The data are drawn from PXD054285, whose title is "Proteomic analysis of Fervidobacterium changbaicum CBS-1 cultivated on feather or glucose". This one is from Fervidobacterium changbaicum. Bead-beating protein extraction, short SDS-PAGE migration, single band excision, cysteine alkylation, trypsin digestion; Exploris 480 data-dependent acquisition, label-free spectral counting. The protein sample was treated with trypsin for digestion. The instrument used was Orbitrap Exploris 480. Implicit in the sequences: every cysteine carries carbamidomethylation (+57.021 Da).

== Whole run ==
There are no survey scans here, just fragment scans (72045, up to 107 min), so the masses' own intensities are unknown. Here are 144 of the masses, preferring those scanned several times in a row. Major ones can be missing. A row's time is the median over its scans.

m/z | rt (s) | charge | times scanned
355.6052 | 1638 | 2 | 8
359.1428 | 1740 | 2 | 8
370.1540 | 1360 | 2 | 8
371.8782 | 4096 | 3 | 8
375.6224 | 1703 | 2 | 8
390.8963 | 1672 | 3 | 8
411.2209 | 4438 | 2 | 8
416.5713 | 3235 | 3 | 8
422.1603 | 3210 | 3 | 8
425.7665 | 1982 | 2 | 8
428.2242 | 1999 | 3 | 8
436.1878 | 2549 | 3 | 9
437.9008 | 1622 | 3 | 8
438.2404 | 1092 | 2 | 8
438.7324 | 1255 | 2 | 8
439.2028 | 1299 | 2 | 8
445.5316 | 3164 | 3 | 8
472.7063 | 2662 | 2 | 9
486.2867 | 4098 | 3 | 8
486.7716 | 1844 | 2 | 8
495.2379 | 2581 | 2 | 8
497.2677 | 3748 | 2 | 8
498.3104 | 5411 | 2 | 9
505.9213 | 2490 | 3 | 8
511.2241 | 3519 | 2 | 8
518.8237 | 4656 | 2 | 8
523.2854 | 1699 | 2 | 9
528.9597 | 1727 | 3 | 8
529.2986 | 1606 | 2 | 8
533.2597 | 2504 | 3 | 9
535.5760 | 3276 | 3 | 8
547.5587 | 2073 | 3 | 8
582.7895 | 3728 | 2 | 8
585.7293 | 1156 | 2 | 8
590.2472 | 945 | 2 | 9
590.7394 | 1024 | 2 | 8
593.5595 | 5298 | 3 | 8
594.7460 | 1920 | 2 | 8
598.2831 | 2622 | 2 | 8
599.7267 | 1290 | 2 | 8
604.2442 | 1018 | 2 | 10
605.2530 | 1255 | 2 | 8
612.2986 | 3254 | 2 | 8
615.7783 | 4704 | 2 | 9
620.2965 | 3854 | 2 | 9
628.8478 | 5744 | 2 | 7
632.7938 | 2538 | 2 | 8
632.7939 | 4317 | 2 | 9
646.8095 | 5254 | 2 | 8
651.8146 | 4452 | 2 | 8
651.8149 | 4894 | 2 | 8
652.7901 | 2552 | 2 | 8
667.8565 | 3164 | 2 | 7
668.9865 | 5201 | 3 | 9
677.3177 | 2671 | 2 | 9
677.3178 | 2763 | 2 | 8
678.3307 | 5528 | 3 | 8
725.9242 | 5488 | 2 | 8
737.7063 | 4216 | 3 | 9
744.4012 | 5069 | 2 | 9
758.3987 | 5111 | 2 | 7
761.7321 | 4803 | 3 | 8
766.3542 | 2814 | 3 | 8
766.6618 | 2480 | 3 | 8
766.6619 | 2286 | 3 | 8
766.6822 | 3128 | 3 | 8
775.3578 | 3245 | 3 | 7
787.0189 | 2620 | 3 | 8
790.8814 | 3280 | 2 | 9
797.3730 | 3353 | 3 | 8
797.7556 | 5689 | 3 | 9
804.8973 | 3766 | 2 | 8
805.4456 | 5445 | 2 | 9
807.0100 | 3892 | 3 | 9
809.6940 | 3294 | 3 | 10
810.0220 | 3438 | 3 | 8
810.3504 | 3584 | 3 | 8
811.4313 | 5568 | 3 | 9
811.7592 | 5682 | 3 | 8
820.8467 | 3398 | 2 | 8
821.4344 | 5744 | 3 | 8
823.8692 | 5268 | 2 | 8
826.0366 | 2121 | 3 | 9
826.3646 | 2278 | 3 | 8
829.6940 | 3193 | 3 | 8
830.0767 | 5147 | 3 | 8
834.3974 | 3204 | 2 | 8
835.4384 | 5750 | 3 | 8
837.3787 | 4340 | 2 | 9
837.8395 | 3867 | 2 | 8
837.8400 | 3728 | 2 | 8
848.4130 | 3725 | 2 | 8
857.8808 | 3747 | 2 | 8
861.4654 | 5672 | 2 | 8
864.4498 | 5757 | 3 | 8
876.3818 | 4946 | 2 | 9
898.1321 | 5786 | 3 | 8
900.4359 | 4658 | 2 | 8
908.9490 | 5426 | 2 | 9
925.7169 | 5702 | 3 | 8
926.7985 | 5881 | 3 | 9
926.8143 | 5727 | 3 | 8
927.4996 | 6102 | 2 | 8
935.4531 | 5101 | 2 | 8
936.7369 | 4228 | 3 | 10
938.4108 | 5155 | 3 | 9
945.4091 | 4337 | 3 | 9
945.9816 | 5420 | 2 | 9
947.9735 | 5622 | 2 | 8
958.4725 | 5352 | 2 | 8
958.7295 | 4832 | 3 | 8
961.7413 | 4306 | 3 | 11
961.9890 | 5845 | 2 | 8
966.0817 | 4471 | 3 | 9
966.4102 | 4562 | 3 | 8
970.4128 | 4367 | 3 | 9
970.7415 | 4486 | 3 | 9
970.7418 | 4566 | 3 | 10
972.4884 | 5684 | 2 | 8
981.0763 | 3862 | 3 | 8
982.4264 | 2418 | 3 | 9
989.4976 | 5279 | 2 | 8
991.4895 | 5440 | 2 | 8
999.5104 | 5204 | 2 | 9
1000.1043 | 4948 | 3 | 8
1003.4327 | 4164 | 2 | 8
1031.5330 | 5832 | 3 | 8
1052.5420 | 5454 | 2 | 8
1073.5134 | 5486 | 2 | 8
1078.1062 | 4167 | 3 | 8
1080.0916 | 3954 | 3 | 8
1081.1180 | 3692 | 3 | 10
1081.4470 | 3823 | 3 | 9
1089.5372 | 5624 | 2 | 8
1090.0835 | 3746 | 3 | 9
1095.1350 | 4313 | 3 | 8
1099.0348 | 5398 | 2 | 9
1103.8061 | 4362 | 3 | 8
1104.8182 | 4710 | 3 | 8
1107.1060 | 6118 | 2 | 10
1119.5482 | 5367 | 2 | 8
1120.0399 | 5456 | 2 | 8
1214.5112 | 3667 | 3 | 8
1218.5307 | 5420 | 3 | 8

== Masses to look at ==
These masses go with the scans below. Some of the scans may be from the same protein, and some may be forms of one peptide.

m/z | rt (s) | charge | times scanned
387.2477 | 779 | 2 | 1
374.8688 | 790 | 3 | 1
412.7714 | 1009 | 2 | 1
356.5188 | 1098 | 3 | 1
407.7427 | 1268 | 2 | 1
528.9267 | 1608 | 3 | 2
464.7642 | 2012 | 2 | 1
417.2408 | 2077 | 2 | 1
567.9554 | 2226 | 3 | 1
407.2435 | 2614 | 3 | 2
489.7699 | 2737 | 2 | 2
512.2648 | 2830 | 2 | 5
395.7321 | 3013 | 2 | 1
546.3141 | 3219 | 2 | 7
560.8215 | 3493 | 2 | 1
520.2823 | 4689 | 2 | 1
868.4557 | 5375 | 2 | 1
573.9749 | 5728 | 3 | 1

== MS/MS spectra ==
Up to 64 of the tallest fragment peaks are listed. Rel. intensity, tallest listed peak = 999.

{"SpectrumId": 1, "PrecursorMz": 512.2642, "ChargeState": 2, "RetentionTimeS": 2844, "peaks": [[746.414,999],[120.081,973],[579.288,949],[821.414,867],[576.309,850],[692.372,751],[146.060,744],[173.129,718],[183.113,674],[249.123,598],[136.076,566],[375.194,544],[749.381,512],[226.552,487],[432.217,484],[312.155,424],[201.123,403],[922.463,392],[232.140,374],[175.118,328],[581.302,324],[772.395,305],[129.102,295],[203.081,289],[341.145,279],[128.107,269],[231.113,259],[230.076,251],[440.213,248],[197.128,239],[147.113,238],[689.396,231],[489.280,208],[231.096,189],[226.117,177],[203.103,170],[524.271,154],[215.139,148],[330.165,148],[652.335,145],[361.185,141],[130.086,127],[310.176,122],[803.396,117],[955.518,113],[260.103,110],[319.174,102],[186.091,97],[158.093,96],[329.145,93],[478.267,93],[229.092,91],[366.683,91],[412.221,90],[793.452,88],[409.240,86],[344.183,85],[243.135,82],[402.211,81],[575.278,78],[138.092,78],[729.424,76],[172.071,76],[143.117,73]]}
Putative IDs: not identified
Several fragments fit a peptide of similar m/z: VTELFAEGR [z=2] - y1 175.12, b2 201.12, y2 232.14, b3 330.17, y3 361.19, y4 432.22, y5 579.29, y6 692.37, y7 821.41, y8 922.46

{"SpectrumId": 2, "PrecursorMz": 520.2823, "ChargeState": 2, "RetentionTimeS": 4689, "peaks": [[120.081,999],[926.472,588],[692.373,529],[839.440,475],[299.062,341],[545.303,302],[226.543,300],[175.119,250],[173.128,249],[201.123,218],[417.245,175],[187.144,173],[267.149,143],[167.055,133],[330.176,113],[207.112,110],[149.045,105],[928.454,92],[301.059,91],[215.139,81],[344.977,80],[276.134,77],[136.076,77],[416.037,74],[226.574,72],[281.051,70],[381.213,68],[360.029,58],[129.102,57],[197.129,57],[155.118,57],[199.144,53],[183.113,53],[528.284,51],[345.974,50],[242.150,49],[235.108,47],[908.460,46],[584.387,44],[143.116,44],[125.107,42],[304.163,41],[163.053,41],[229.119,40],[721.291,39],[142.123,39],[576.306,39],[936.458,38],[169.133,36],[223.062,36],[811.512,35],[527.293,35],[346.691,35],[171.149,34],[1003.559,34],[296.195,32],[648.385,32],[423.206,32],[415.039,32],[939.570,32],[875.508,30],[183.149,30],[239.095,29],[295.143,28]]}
Putative IDs:
  LSFFQLER | 0.99
Annotation:
m/z 120.08: immonium F
m/z 173.13: a2
m/z 175.12: y1
m/z 183.11: b2-H2O
m/z 201.12: b2
m/z 207.11: internal SF-CO
m/z 235.11: internal SF
m/z 242.15: internal QL
m/z 267.15: internal FF-CO
m/z 276.13: internal FQ
m/z 295.14: internal FF
m/z 304.16: y2
m/z 346.69: y5++
m/z 417.25: y3
m/z 423.21: internal FFQ
m/z 527.29: y4-H2O
m/z 528.28: y4-NH3
m/z 545.30: y4
m/z 692.37: y5
m/z 839.44: y6
m/z 908.46: y7-H2O
m/z 926.47: y7

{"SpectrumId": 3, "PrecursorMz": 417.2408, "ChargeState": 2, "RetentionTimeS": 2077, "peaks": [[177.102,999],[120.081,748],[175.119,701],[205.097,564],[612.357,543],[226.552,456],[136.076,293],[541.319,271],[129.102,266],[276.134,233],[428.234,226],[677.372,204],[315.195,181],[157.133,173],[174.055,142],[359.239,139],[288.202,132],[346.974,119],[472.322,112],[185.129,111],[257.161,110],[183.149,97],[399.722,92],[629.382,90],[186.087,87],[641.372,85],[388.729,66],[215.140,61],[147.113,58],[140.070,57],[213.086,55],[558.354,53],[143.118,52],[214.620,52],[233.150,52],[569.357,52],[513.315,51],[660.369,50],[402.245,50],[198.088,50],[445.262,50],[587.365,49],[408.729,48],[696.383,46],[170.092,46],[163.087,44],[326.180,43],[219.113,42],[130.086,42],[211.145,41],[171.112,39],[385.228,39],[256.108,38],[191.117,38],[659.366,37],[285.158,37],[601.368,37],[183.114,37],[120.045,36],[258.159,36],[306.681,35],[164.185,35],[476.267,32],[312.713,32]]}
Putative IDs:
  GFAINRR | 0.95
Annotation:
m/z 120.08: immonium F
m/z 157.13: internal AI-CO
m/z 175.12: y1
m/z 177.10: a2
m/z 185.13: internal AI
m/z 191.12: internal FA-CO
m/z 205.10: b2
m/z 219.11: internal FA
m/z 276.13: b3
m/z 306.68: y5-NH3++
m/z 315.20: y5++
m/z 388.73: y6++
m/z 408.73: parent-NH3++
m/z 428.23: y3-NH3
m/z 445.26: y3
m/z 541.32: y4-NH3
m/z 612.36: y5-NH3
m/z 629.38: y5
m/z 659.37: b6

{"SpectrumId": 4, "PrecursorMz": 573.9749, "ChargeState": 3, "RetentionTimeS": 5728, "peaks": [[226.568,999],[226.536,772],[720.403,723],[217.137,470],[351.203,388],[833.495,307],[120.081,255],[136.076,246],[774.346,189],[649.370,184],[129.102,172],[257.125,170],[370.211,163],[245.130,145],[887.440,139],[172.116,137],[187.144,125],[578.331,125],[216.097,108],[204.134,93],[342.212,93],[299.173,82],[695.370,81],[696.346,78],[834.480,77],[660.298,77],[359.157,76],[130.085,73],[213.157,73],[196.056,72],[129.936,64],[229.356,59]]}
Putative IDs:
  MIASEAGNIIAANIFGK | 0.99
Annotation:
m/z 120.08: immonium F
m/z 129.10: y1-H2O
m/z 130.09: y1-NH3
m/z 204.13: y2
m/z 217.14: a2
m/z 245.13: b2
m/z 257.13: internal AAN
m/z 299.17: internal ANI
m/z 351.20: y3
m/z 359.16: internal ASEA
m/z 370.21: internal IAAN
m/z 578.33: y5
m/z 649.37: y6
m/z 660.30: b7
m/z 720.40: y7
m/z 774.35: b8
m/z 833.50: y8
m/z 887.44: b9

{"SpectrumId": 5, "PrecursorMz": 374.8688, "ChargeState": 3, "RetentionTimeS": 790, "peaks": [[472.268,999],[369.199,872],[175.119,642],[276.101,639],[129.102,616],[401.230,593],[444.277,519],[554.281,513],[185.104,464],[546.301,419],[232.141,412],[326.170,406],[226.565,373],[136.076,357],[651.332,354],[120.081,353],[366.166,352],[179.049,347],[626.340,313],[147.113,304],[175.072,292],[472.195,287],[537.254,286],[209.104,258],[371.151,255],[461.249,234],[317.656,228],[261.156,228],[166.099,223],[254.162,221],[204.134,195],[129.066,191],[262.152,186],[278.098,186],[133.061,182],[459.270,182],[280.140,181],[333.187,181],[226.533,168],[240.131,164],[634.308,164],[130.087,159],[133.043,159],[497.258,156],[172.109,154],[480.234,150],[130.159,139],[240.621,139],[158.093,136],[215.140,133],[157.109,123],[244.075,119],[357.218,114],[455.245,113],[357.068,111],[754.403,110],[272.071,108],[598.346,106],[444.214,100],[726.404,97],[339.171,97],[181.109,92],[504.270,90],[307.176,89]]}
Putative IDs:
  RPFAPGQHGR | 0.99
Annotation:
m/z 120.08: immonium F
m/z 157.11: y1-H2O
m/z 158.09: y1-NH3
m/z 175.12: y1
m/z 185.10: y3++
m/z 232.14: y2
m/z 240.62: y4-NH3++
m/z 254.16: b2
m/z 317.66: y6-NH3++
m/z 326.17: y6++
m/z 369.20: y3
m/z 401.23: b3
m/z 455.25: b4-NH3
m/z 472.27: b4
m/z 480.23: y4-NH3
m/z 497.26: y4
m/z 537.25: y5-NH3
m/z 554.28: y5
m/z 598.35: a6
m/z 626.34: b6
m/z 634.31: y6-NH3
m/z 651.33: y6
m/z 726.40: a7
m/z 754.40: b7

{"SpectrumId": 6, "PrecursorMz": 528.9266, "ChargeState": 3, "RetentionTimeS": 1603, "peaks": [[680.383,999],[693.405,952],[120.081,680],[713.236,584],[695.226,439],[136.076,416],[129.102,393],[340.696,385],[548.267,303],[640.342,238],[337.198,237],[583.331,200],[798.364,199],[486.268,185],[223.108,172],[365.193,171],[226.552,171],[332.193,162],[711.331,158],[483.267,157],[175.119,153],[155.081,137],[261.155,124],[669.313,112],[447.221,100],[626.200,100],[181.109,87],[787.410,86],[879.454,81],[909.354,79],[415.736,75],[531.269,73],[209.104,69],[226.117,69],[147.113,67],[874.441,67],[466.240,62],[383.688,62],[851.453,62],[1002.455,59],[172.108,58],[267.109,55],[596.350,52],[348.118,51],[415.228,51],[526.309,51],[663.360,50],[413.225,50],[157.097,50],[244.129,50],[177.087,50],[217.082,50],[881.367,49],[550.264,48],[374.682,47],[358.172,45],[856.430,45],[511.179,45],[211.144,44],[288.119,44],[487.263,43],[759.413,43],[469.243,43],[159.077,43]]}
Putative IDs:
  KTGQAPGFSYTDANK | 0.99
Annotation:
m/z 120.08: immonium F
m/z 129.10: y1-H2O
m/z 136.08: immonium Y
m/z 147.11: y1
m/z 226.12: internal APG
m/z 244.13: y2-NH3
m/z 261.16: y2
m/z 288.12: internal TDA
m/z 332.19: y3
m/z 358.17: internal TGQA
m/z 415.23: b4
m/z 447.22: y4
m/z 469.24: b5-NH3
m/z 486.27: b5
m/z 548.27: y5
m/z 640.34: b7
m/z 669.31: y13-H2O++
m/z 711.33: y6
m/z 759.41: a8
m/z 787.41: b8
m/z 798.36: y7
m/z 856.43: b9-H2O
m/z 874.44: b9
m/z 1002.46: y9

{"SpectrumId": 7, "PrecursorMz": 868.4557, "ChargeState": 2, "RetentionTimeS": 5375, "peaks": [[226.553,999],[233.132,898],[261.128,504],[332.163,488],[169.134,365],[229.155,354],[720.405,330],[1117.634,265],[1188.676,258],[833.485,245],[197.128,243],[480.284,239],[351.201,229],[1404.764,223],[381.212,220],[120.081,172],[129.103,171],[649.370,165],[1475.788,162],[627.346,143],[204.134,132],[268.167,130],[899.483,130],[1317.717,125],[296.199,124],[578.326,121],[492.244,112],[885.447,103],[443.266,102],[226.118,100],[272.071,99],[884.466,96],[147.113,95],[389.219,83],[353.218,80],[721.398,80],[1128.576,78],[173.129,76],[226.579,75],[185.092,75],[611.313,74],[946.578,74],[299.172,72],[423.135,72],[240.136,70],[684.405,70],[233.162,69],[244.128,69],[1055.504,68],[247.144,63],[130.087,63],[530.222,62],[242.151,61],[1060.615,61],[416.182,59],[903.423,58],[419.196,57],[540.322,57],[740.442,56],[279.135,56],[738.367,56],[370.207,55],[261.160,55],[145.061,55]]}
Against scan 4, the neutral mass is about 15.99 Da heavier. Recurring here: scan 4's y2, y3, y5, y6, y7 and y8. Shifted by that mass: that scan's b2 to 261.13, b9 to 903.42.
Putative IDs:
  M(+15.99)IASEAGNIIAANIFGK | 0.99
Annotation:
m/z 120.08: immonium F
m/z 129.10: y1-H2O
m/z 130.09: y1-NH3
m/z 147.11: y1
m/z 197.13: b2-CH4SO
m/z 204.13: y2
m/z 233.13: a2
m/z 261.13: b2
m/z 261.16: internal IF
m/z 268.17: b3-CH4SO
m/z 299.17: internal ANI
m/z 332.16: b3
m/z 351.20: y3
m/z 370.21: internal IAAN
m/z 419.20: b4
m/z 530.22: b5-H2O
m/z 578.33: y5
m/z 649.37: y6
m/z 720.41: y7
m/z 833.49: y8
m/z 903.42: b9
m/z 946.58: y9
m/z 1060.62: y10
m/z 1117.63: y11
m/z 1188.68: y12
m/z 1317.72: y13
m/z 1404.76: y14
m/z 1475.79: y15

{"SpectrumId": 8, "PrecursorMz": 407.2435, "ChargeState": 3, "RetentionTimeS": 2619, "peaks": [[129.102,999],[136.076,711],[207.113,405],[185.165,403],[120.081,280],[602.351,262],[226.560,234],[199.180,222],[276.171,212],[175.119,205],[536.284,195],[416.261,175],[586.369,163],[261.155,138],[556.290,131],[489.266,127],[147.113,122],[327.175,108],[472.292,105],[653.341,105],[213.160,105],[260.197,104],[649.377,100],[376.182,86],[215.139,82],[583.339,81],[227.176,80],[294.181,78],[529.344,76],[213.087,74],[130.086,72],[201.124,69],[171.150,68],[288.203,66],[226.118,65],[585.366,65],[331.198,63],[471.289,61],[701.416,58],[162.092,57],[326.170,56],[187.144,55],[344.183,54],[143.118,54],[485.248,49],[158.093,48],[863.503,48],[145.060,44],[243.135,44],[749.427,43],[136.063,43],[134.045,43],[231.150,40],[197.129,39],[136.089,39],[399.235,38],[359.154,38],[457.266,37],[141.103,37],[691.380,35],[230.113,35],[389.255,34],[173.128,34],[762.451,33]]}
Putative IDs:
  KLTQYGLQLR | 0.99
Annotation:
m/z 136.08: immonium Y
m/z 158.09: y1-NH3
m/z 175.12: y1
m/z 288.20: y2
m/z 399.24: y3-NH3
m/z 416.26: y3
m/z 471.29: b4
m/z 529.34: y4
m/z 586.37: y5
m/z 691.38: b6
m/z 749.43: y6

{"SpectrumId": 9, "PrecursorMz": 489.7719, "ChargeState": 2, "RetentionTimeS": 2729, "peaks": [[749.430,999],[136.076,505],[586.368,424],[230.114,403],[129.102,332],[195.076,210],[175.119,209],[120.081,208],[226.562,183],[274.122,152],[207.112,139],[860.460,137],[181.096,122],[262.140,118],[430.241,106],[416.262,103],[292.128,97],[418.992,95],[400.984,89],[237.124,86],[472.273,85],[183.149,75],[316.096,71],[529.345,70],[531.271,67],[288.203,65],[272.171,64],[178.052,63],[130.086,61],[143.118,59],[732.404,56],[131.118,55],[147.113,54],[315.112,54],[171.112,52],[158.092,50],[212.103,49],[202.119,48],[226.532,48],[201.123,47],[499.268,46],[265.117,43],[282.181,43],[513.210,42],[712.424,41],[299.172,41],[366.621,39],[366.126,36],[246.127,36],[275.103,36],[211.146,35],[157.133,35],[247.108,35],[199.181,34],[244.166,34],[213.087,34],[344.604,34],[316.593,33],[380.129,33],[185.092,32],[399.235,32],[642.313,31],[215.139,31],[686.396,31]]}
Relative to scan 8, this peptide measures about 241.18 Da lighter. The peaks in common include that scan's y1, y2, y3, y4, y5 and y6. Moved by the same mass: that scan's b4 to 230.11 (b2 here).
Putative IDs:
  TQYGLQLR | 0.99
Annotation:
m/z 136.08: immonium Y
m/z 143.12: internal GL-CO
m/z 158.09: y1-NH3
m/z 171.11: internal GL
m/z 175.12: y1
m/z 202.12: a2
m/z 212.10: b2-H2O
m/z 213.09: b2-NH3
m/z 230.11: b2
m/z 288.20: y2
m/z 292.13: internal QY
m/z 299.17: internal GLQ
m/z 399.24: y3-NH3
m/z 416.26: y3
m/z 529.35: y4
m/z 586.37: y5
m/z 732.40: y6-NH3
m/z 749.43: y6
m/z 860.46: y7-NH3

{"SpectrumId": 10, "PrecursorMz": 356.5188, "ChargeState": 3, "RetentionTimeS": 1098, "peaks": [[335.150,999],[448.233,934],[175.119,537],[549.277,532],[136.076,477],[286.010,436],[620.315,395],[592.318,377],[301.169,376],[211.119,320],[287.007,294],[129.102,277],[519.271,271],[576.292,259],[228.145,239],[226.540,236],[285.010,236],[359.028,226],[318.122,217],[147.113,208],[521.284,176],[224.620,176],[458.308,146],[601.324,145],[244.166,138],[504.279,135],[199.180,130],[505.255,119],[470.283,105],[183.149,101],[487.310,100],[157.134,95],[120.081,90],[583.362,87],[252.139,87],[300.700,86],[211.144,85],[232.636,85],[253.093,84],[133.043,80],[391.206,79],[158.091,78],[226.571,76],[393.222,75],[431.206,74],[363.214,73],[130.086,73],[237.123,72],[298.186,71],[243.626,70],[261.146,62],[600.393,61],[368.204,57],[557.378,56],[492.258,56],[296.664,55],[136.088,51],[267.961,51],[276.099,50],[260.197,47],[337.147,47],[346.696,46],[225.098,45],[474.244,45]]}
Putative IDs:
  ARYTGALCR | 0.99
Annotation:
m/z 133.04: immonium C(cam)
m/z 136.08: immonium Y
m/z 158.09: y1-NH3
m/z 175.12: y1
m/z 211.12: b2-NH3
m/z 224.62: y3++
m/z 228.15: b2
m/z 318.12: y2-NH3
m/z 335.15: y2
m/z 363.21: a3
m/z 391.21: b3
m/z 431.21: y3-NH3
m/z 448.23: y3
m/z 474.24: b4-H2O
m/z 492.26: b4
m/z 519.27: y4
m/z 521.28: a5
m/z 549.28: b5
m/z 576.29: y5
m/z 592.32: a6
m/z 620.32: b6

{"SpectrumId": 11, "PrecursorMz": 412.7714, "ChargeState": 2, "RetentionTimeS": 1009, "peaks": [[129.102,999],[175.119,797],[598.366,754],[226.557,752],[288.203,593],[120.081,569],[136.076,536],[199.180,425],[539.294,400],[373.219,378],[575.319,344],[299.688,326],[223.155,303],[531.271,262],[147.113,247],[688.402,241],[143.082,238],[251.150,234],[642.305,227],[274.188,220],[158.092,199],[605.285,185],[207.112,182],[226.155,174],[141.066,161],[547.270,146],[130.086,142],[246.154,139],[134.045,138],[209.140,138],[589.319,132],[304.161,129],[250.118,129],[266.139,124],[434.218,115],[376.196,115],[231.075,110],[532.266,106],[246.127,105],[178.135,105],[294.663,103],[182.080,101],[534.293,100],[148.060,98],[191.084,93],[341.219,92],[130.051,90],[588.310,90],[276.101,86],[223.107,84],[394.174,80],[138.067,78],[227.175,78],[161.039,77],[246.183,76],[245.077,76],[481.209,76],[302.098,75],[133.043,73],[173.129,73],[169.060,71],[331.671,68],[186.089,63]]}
Putative IDs: no confident match

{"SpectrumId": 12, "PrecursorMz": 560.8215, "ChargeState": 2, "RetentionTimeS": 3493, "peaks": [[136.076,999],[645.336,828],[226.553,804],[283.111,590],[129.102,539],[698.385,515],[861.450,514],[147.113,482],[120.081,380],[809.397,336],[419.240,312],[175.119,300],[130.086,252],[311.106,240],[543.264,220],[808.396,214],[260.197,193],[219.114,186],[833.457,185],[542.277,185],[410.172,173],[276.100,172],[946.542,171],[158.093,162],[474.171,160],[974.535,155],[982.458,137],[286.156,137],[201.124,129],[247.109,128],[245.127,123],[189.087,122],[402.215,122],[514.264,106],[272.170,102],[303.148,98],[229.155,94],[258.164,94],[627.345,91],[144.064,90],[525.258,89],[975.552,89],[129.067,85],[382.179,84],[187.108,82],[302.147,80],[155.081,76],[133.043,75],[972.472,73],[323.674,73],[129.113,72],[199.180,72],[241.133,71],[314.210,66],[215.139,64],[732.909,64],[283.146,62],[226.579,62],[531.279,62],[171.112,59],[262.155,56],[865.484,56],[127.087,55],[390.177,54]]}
Putative IDs:
  REDLIAYLK | 0.99
Annotation:
m/z 129.10: y1-H2O
m/z 129.11: a1
m/z 130.09: y1-NH3
m/z 136.08: immonium Y
m/z 147.11: y1
m/z 260.20: y2
m/z 286.16: b2
m/z 514.26: b4
m/z 627.35: b5
m/z 698.39: b6
m/z 833.46: a7
m/z 861.45: b7
m/z 946.54: a8
m/z 974.54: b8

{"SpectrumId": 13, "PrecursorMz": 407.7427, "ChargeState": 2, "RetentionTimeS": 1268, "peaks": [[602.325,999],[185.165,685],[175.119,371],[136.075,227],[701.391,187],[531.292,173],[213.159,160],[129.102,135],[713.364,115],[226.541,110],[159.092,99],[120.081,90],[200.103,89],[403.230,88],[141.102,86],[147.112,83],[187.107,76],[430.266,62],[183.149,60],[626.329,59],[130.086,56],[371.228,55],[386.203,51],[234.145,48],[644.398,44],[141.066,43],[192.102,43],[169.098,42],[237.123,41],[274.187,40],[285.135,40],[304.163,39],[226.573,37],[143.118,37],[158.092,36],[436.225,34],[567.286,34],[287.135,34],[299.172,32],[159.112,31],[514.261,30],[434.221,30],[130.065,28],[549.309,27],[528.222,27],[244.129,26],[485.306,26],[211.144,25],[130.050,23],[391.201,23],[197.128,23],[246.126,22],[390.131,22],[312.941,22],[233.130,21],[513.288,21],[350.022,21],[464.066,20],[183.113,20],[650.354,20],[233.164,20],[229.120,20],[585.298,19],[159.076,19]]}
Putative IDs:
  LVAQVER | 0.99
Annotation:
m/z 158.09: y1-NH3
m/z 175.12: y1
m/z 185.17: a2
m/z 200.10: internal AQ
m/z 213.16: b2
m/z 229.12: internal VE
m/z 287.14: y2-NH3
m/z 299.17: internal VAQ
m/z 304.16: y2
m/z 386.20: y3-NH3
m/z 403.23: y3
m/z 514.26: y4-NH3
m/z 531.29: y4
m/z 585.30: y5-NH3
m/z 602.33: y5
m/z 701.39: y6

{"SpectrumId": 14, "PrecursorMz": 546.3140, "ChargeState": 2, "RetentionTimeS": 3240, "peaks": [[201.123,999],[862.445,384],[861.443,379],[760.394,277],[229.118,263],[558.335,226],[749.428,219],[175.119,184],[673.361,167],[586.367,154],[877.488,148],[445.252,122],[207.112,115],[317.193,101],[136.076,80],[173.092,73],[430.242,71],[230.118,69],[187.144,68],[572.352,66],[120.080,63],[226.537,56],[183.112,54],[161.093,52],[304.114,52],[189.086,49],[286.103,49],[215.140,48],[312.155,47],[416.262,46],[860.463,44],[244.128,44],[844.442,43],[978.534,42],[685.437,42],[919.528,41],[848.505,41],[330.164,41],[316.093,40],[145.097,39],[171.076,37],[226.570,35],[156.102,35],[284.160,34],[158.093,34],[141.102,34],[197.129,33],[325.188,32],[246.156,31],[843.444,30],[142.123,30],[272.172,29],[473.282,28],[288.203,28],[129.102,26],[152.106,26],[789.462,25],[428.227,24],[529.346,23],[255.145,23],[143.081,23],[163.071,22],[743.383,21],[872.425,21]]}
Compared with scan 9, this peptide measures about 113.08 Da heavier. The peaks in common include scan 9's y1, y2, y3, y4, y5 and y6.
Putative IDs:
  LTQYGLQLR | 0.99
Annotation:
m/z 136.08: immonium Y
m/z 158.09: y1-NH3
m/z 175.12: y1
m/z 187.14: a2
m/z 197.13: b2-H2O
m/z 215.14: b2
m/z 288.20: y2
m/z 325.19: b3-H2O
m/z 416.26: y3
m/z 529.35: y4
m/z 586.37: y5
m/z 749.43: y6
m/z 860.46: y7-NH3
m/z 877.49: y7
m/z 978.53: y8
Likely interfering peptide: TAAYIVAINR [z=2] - b2 173.09, b3 244.13, y4 473.28, y5 572.35, y6 685.44

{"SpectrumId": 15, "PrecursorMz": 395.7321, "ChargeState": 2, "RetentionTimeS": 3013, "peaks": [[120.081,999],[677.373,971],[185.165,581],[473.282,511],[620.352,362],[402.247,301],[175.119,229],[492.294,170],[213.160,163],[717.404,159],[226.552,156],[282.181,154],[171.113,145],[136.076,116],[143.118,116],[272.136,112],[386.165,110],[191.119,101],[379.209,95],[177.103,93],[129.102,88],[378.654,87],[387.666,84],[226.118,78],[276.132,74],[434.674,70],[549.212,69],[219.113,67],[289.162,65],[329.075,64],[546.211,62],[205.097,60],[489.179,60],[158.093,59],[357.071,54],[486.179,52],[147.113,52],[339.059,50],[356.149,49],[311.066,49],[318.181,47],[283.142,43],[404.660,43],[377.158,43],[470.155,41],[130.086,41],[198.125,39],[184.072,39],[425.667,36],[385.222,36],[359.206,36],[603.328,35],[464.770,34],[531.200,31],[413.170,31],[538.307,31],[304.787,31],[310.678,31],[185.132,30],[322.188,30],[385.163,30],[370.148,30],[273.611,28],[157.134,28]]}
Putative IDs:
  LGFAINR | 0.99
Annotation:
m/z 120.08: immonium F
m/z 143.12: a2
m/z 158.09: y1-NH3
m/z 171.11: b2
m/z 175.12: y1
m/z 177.10: internal GF-CO
m/z 191.12: internal FA-CO
m/z 205.10: internal GF
m/z 219.11: internal FA
m/z 272.14: y2-NH3
m/z 276.13: internal GFA
m/z 289.16: y2
m/z 310.68: y5++
m/z 318.18: b3
m/z 385.22: y3-NH3
m/z 402.25: y3
m/z 473.28: y4
m/z 603.33: y5-NH3
m/z 620.35: y5
m/z 677.37: y6

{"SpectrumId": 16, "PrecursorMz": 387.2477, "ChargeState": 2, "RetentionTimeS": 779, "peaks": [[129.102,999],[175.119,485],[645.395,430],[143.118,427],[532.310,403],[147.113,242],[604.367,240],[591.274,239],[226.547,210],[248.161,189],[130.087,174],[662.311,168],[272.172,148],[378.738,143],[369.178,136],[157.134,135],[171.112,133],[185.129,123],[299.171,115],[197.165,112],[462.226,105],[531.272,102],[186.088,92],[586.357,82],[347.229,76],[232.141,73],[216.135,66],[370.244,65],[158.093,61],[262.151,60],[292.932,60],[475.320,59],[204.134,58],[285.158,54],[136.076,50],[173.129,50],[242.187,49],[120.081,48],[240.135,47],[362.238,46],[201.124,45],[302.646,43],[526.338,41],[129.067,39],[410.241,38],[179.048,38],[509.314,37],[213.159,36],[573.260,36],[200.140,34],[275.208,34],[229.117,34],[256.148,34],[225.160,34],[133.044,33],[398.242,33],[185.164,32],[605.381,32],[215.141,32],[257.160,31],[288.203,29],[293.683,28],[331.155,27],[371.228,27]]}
Putative IDs:
  KLGQVTK | 0.98
Annotation:
m/z 129.10: y1-H2O
m/z 130.09: y1-NH3
m/z 147.11: y1
m/z 225.16: b2-NH3
m/z 242.19: b2
m/z 248.16: y2
m/z 285.16: internal GQV
m/z 299.17: internal LGQ
m/z 347.23: y3
m/z 378.74: parent-NH3++
m/z 398.24: internal LGQV
m/z 410.24: b4-NH3
m/z 509.31: b5-NH3
m/z 526.34: b5
m/z 532.31: y5
m/z 645.40: y6

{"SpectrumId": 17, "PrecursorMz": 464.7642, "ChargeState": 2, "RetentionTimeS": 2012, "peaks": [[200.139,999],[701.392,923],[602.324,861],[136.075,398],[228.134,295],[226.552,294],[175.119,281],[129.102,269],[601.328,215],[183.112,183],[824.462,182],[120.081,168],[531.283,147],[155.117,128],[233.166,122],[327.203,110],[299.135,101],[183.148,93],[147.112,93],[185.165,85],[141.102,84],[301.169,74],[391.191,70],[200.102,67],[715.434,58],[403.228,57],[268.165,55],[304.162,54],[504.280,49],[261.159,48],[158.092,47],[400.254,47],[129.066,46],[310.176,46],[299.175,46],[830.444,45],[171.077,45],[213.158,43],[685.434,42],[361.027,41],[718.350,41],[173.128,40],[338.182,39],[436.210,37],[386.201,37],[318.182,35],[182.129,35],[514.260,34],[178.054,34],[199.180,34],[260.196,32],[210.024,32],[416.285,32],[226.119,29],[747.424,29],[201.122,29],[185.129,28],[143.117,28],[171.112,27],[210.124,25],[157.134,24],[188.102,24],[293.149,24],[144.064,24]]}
Against scan 13, the neutral mass is about 114.04 Da heavier. The peaks in common include that scan's y1, y2, y3, y4, y5 and y6. Shifted by that mass: that scan's b2 to 327.20 (b3 here).
Putative IDs:
  NLVAQVER | 0.99
Annotation:
m/z 143.12: internal VA-CO
m/z 158.09: y1-NH3
m/z 171.11: internal VA
m/z 175.12: y1
m/z 185.17: internal LV-CO
m/z 200.10: internal AQ
m/z 200.14: a2
m/z 210.12: b2-H2O
m/z 213.16: internal LV
m/z 228.13: b2
m/z 304.16: y2
m/z 310.18: b3-NH3
m/z 327.20: b3
m/z 386.20: y3-NH3
m/z 403.23: y3
m/z 514.26: y4-NH3
m/z 531.28: y4
m/z 602.32: y5
m/z 701.39: y6

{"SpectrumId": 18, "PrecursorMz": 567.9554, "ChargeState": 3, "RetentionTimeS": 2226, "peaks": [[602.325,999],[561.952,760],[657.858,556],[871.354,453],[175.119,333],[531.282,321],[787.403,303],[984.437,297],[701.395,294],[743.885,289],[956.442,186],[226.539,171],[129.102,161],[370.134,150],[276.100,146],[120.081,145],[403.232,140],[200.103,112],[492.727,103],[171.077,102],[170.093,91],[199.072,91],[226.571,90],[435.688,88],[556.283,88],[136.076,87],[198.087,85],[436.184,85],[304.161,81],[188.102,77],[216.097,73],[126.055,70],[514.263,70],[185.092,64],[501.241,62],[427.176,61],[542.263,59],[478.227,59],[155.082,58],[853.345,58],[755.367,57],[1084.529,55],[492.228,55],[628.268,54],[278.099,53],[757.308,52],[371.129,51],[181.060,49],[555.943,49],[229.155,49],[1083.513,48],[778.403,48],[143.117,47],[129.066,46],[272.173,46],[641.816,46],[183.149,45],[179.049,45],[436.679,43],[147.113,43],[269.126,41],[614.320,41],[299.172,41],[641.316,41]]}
Compared with scan 17, the neutral mass is about 773.33 Da heavier. Recurring here: scan 17's y1, y2, y3, y4, y5 and y6.
Putative IDs:
  QSGDTRENLVAQVER | 0.99
Annotation:
m/z 175.12: y1
m/z 188.10: a2
m/z 198.09: b2-H2O
m/z 199.07: b2-NH3
m/z 200.10: internal AQ
m/z 216.10: b2
m/z 299.17: internal VAQ
m/z 304.16: y2
m/z 370.13: b4-H2O
m/z 403.23: y3
m/z 435.69: b8-H2O++
m/z 436.18: b8-NH3++
m/z 492.23: b9-H2O++
m/z 492.73: b9-NH3++
m/z 501.24: b9++
m/z 514.26: y4-NH3
m/z 531.28: y4
m/z 561.95: parent-H2O+++
m/z 602.33: y5
m/z 628.27: b6-NH3
m/z 641.32: b12-H2O++
m/z 641.82: b12-H2O++ M+1
m/z 657.86: y11++
m/z 701.40: y6
m/z 743.89: y13++
m/z 755.37: b14-H2O++
m/z 757.31: b7-NH3
m/z 778.40: y14-H2O++
m/z 787.40: y14++
m/z 871.35: b8-NH3
m/z 984.44: b9-NH3
m/z 1083.51: b10-NH3

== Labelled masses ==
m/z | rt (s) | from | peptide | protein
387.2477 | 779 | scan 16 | KLGQVTK | pgsA
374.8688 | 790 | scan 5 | RPFAPGQHGR | rpsD
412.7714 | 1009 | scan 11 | unassigned | -
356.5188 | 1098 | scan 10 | ARYTGALCR | rpsD
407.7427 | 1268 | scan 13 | LVAQVER | rpsD
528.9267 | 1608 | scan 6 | KTGQAPGFSYTDANK | CYCS of Bos taurus, a contaminant
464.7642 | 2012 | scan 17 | NLVAQVER | rpsD
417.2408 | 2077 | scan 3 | GFAINRR | rpsD
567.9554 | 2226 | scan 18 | QSGDTRENLVAQVER | rpsD
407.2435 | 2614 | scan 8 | KLTQYGLQLR | rpsD
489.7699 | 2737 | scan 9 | TQYGLQLR | rpsD
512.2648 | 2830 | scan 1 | unassigned | -
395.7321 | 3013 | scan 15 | LGFAINR | rpsD
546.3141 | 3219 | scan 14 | LTQYGLQLR | rpsD
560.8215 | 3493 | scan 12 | REDLIAYLK | CYCS of Bos taurus, a contaminant
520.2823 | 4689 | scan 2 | LSFFQLER | pgsA
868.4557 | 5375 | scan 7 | M(+15.99)IASEAGNIIAANIFGK | pgsA
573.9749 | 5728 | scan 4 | MIASEAGNIIAANIFGK | pgsA

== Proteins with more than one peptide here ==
- Scans 2, 4, 7 and 16: 3 peptides of CDP-diacylglycerol--glycerol-3-phosphate 3-phosphatidyltransferase (pgsA, A0ABX5QV31). These scans cover residues 51-57, 104-120 and 138-145 of its 179 residues.
- Scans 3, 5, 8, 9, 10, 13, 14, 15, 17 and 18: 10 peptides of Small ribosomal subunit protein uS4 (rpsD, A0ABX5QRS5). These scans cover residues 2-10, 36-45, 49-58, 84-98 and 107-114 of its 209 residues.
- Scans 6 and 12: 2 peptides of Cytochrome c (CYCS, P62894, Bos taurus), a common contaminant. These scans cover residues 40-54 and 92-100 of its 105 residues.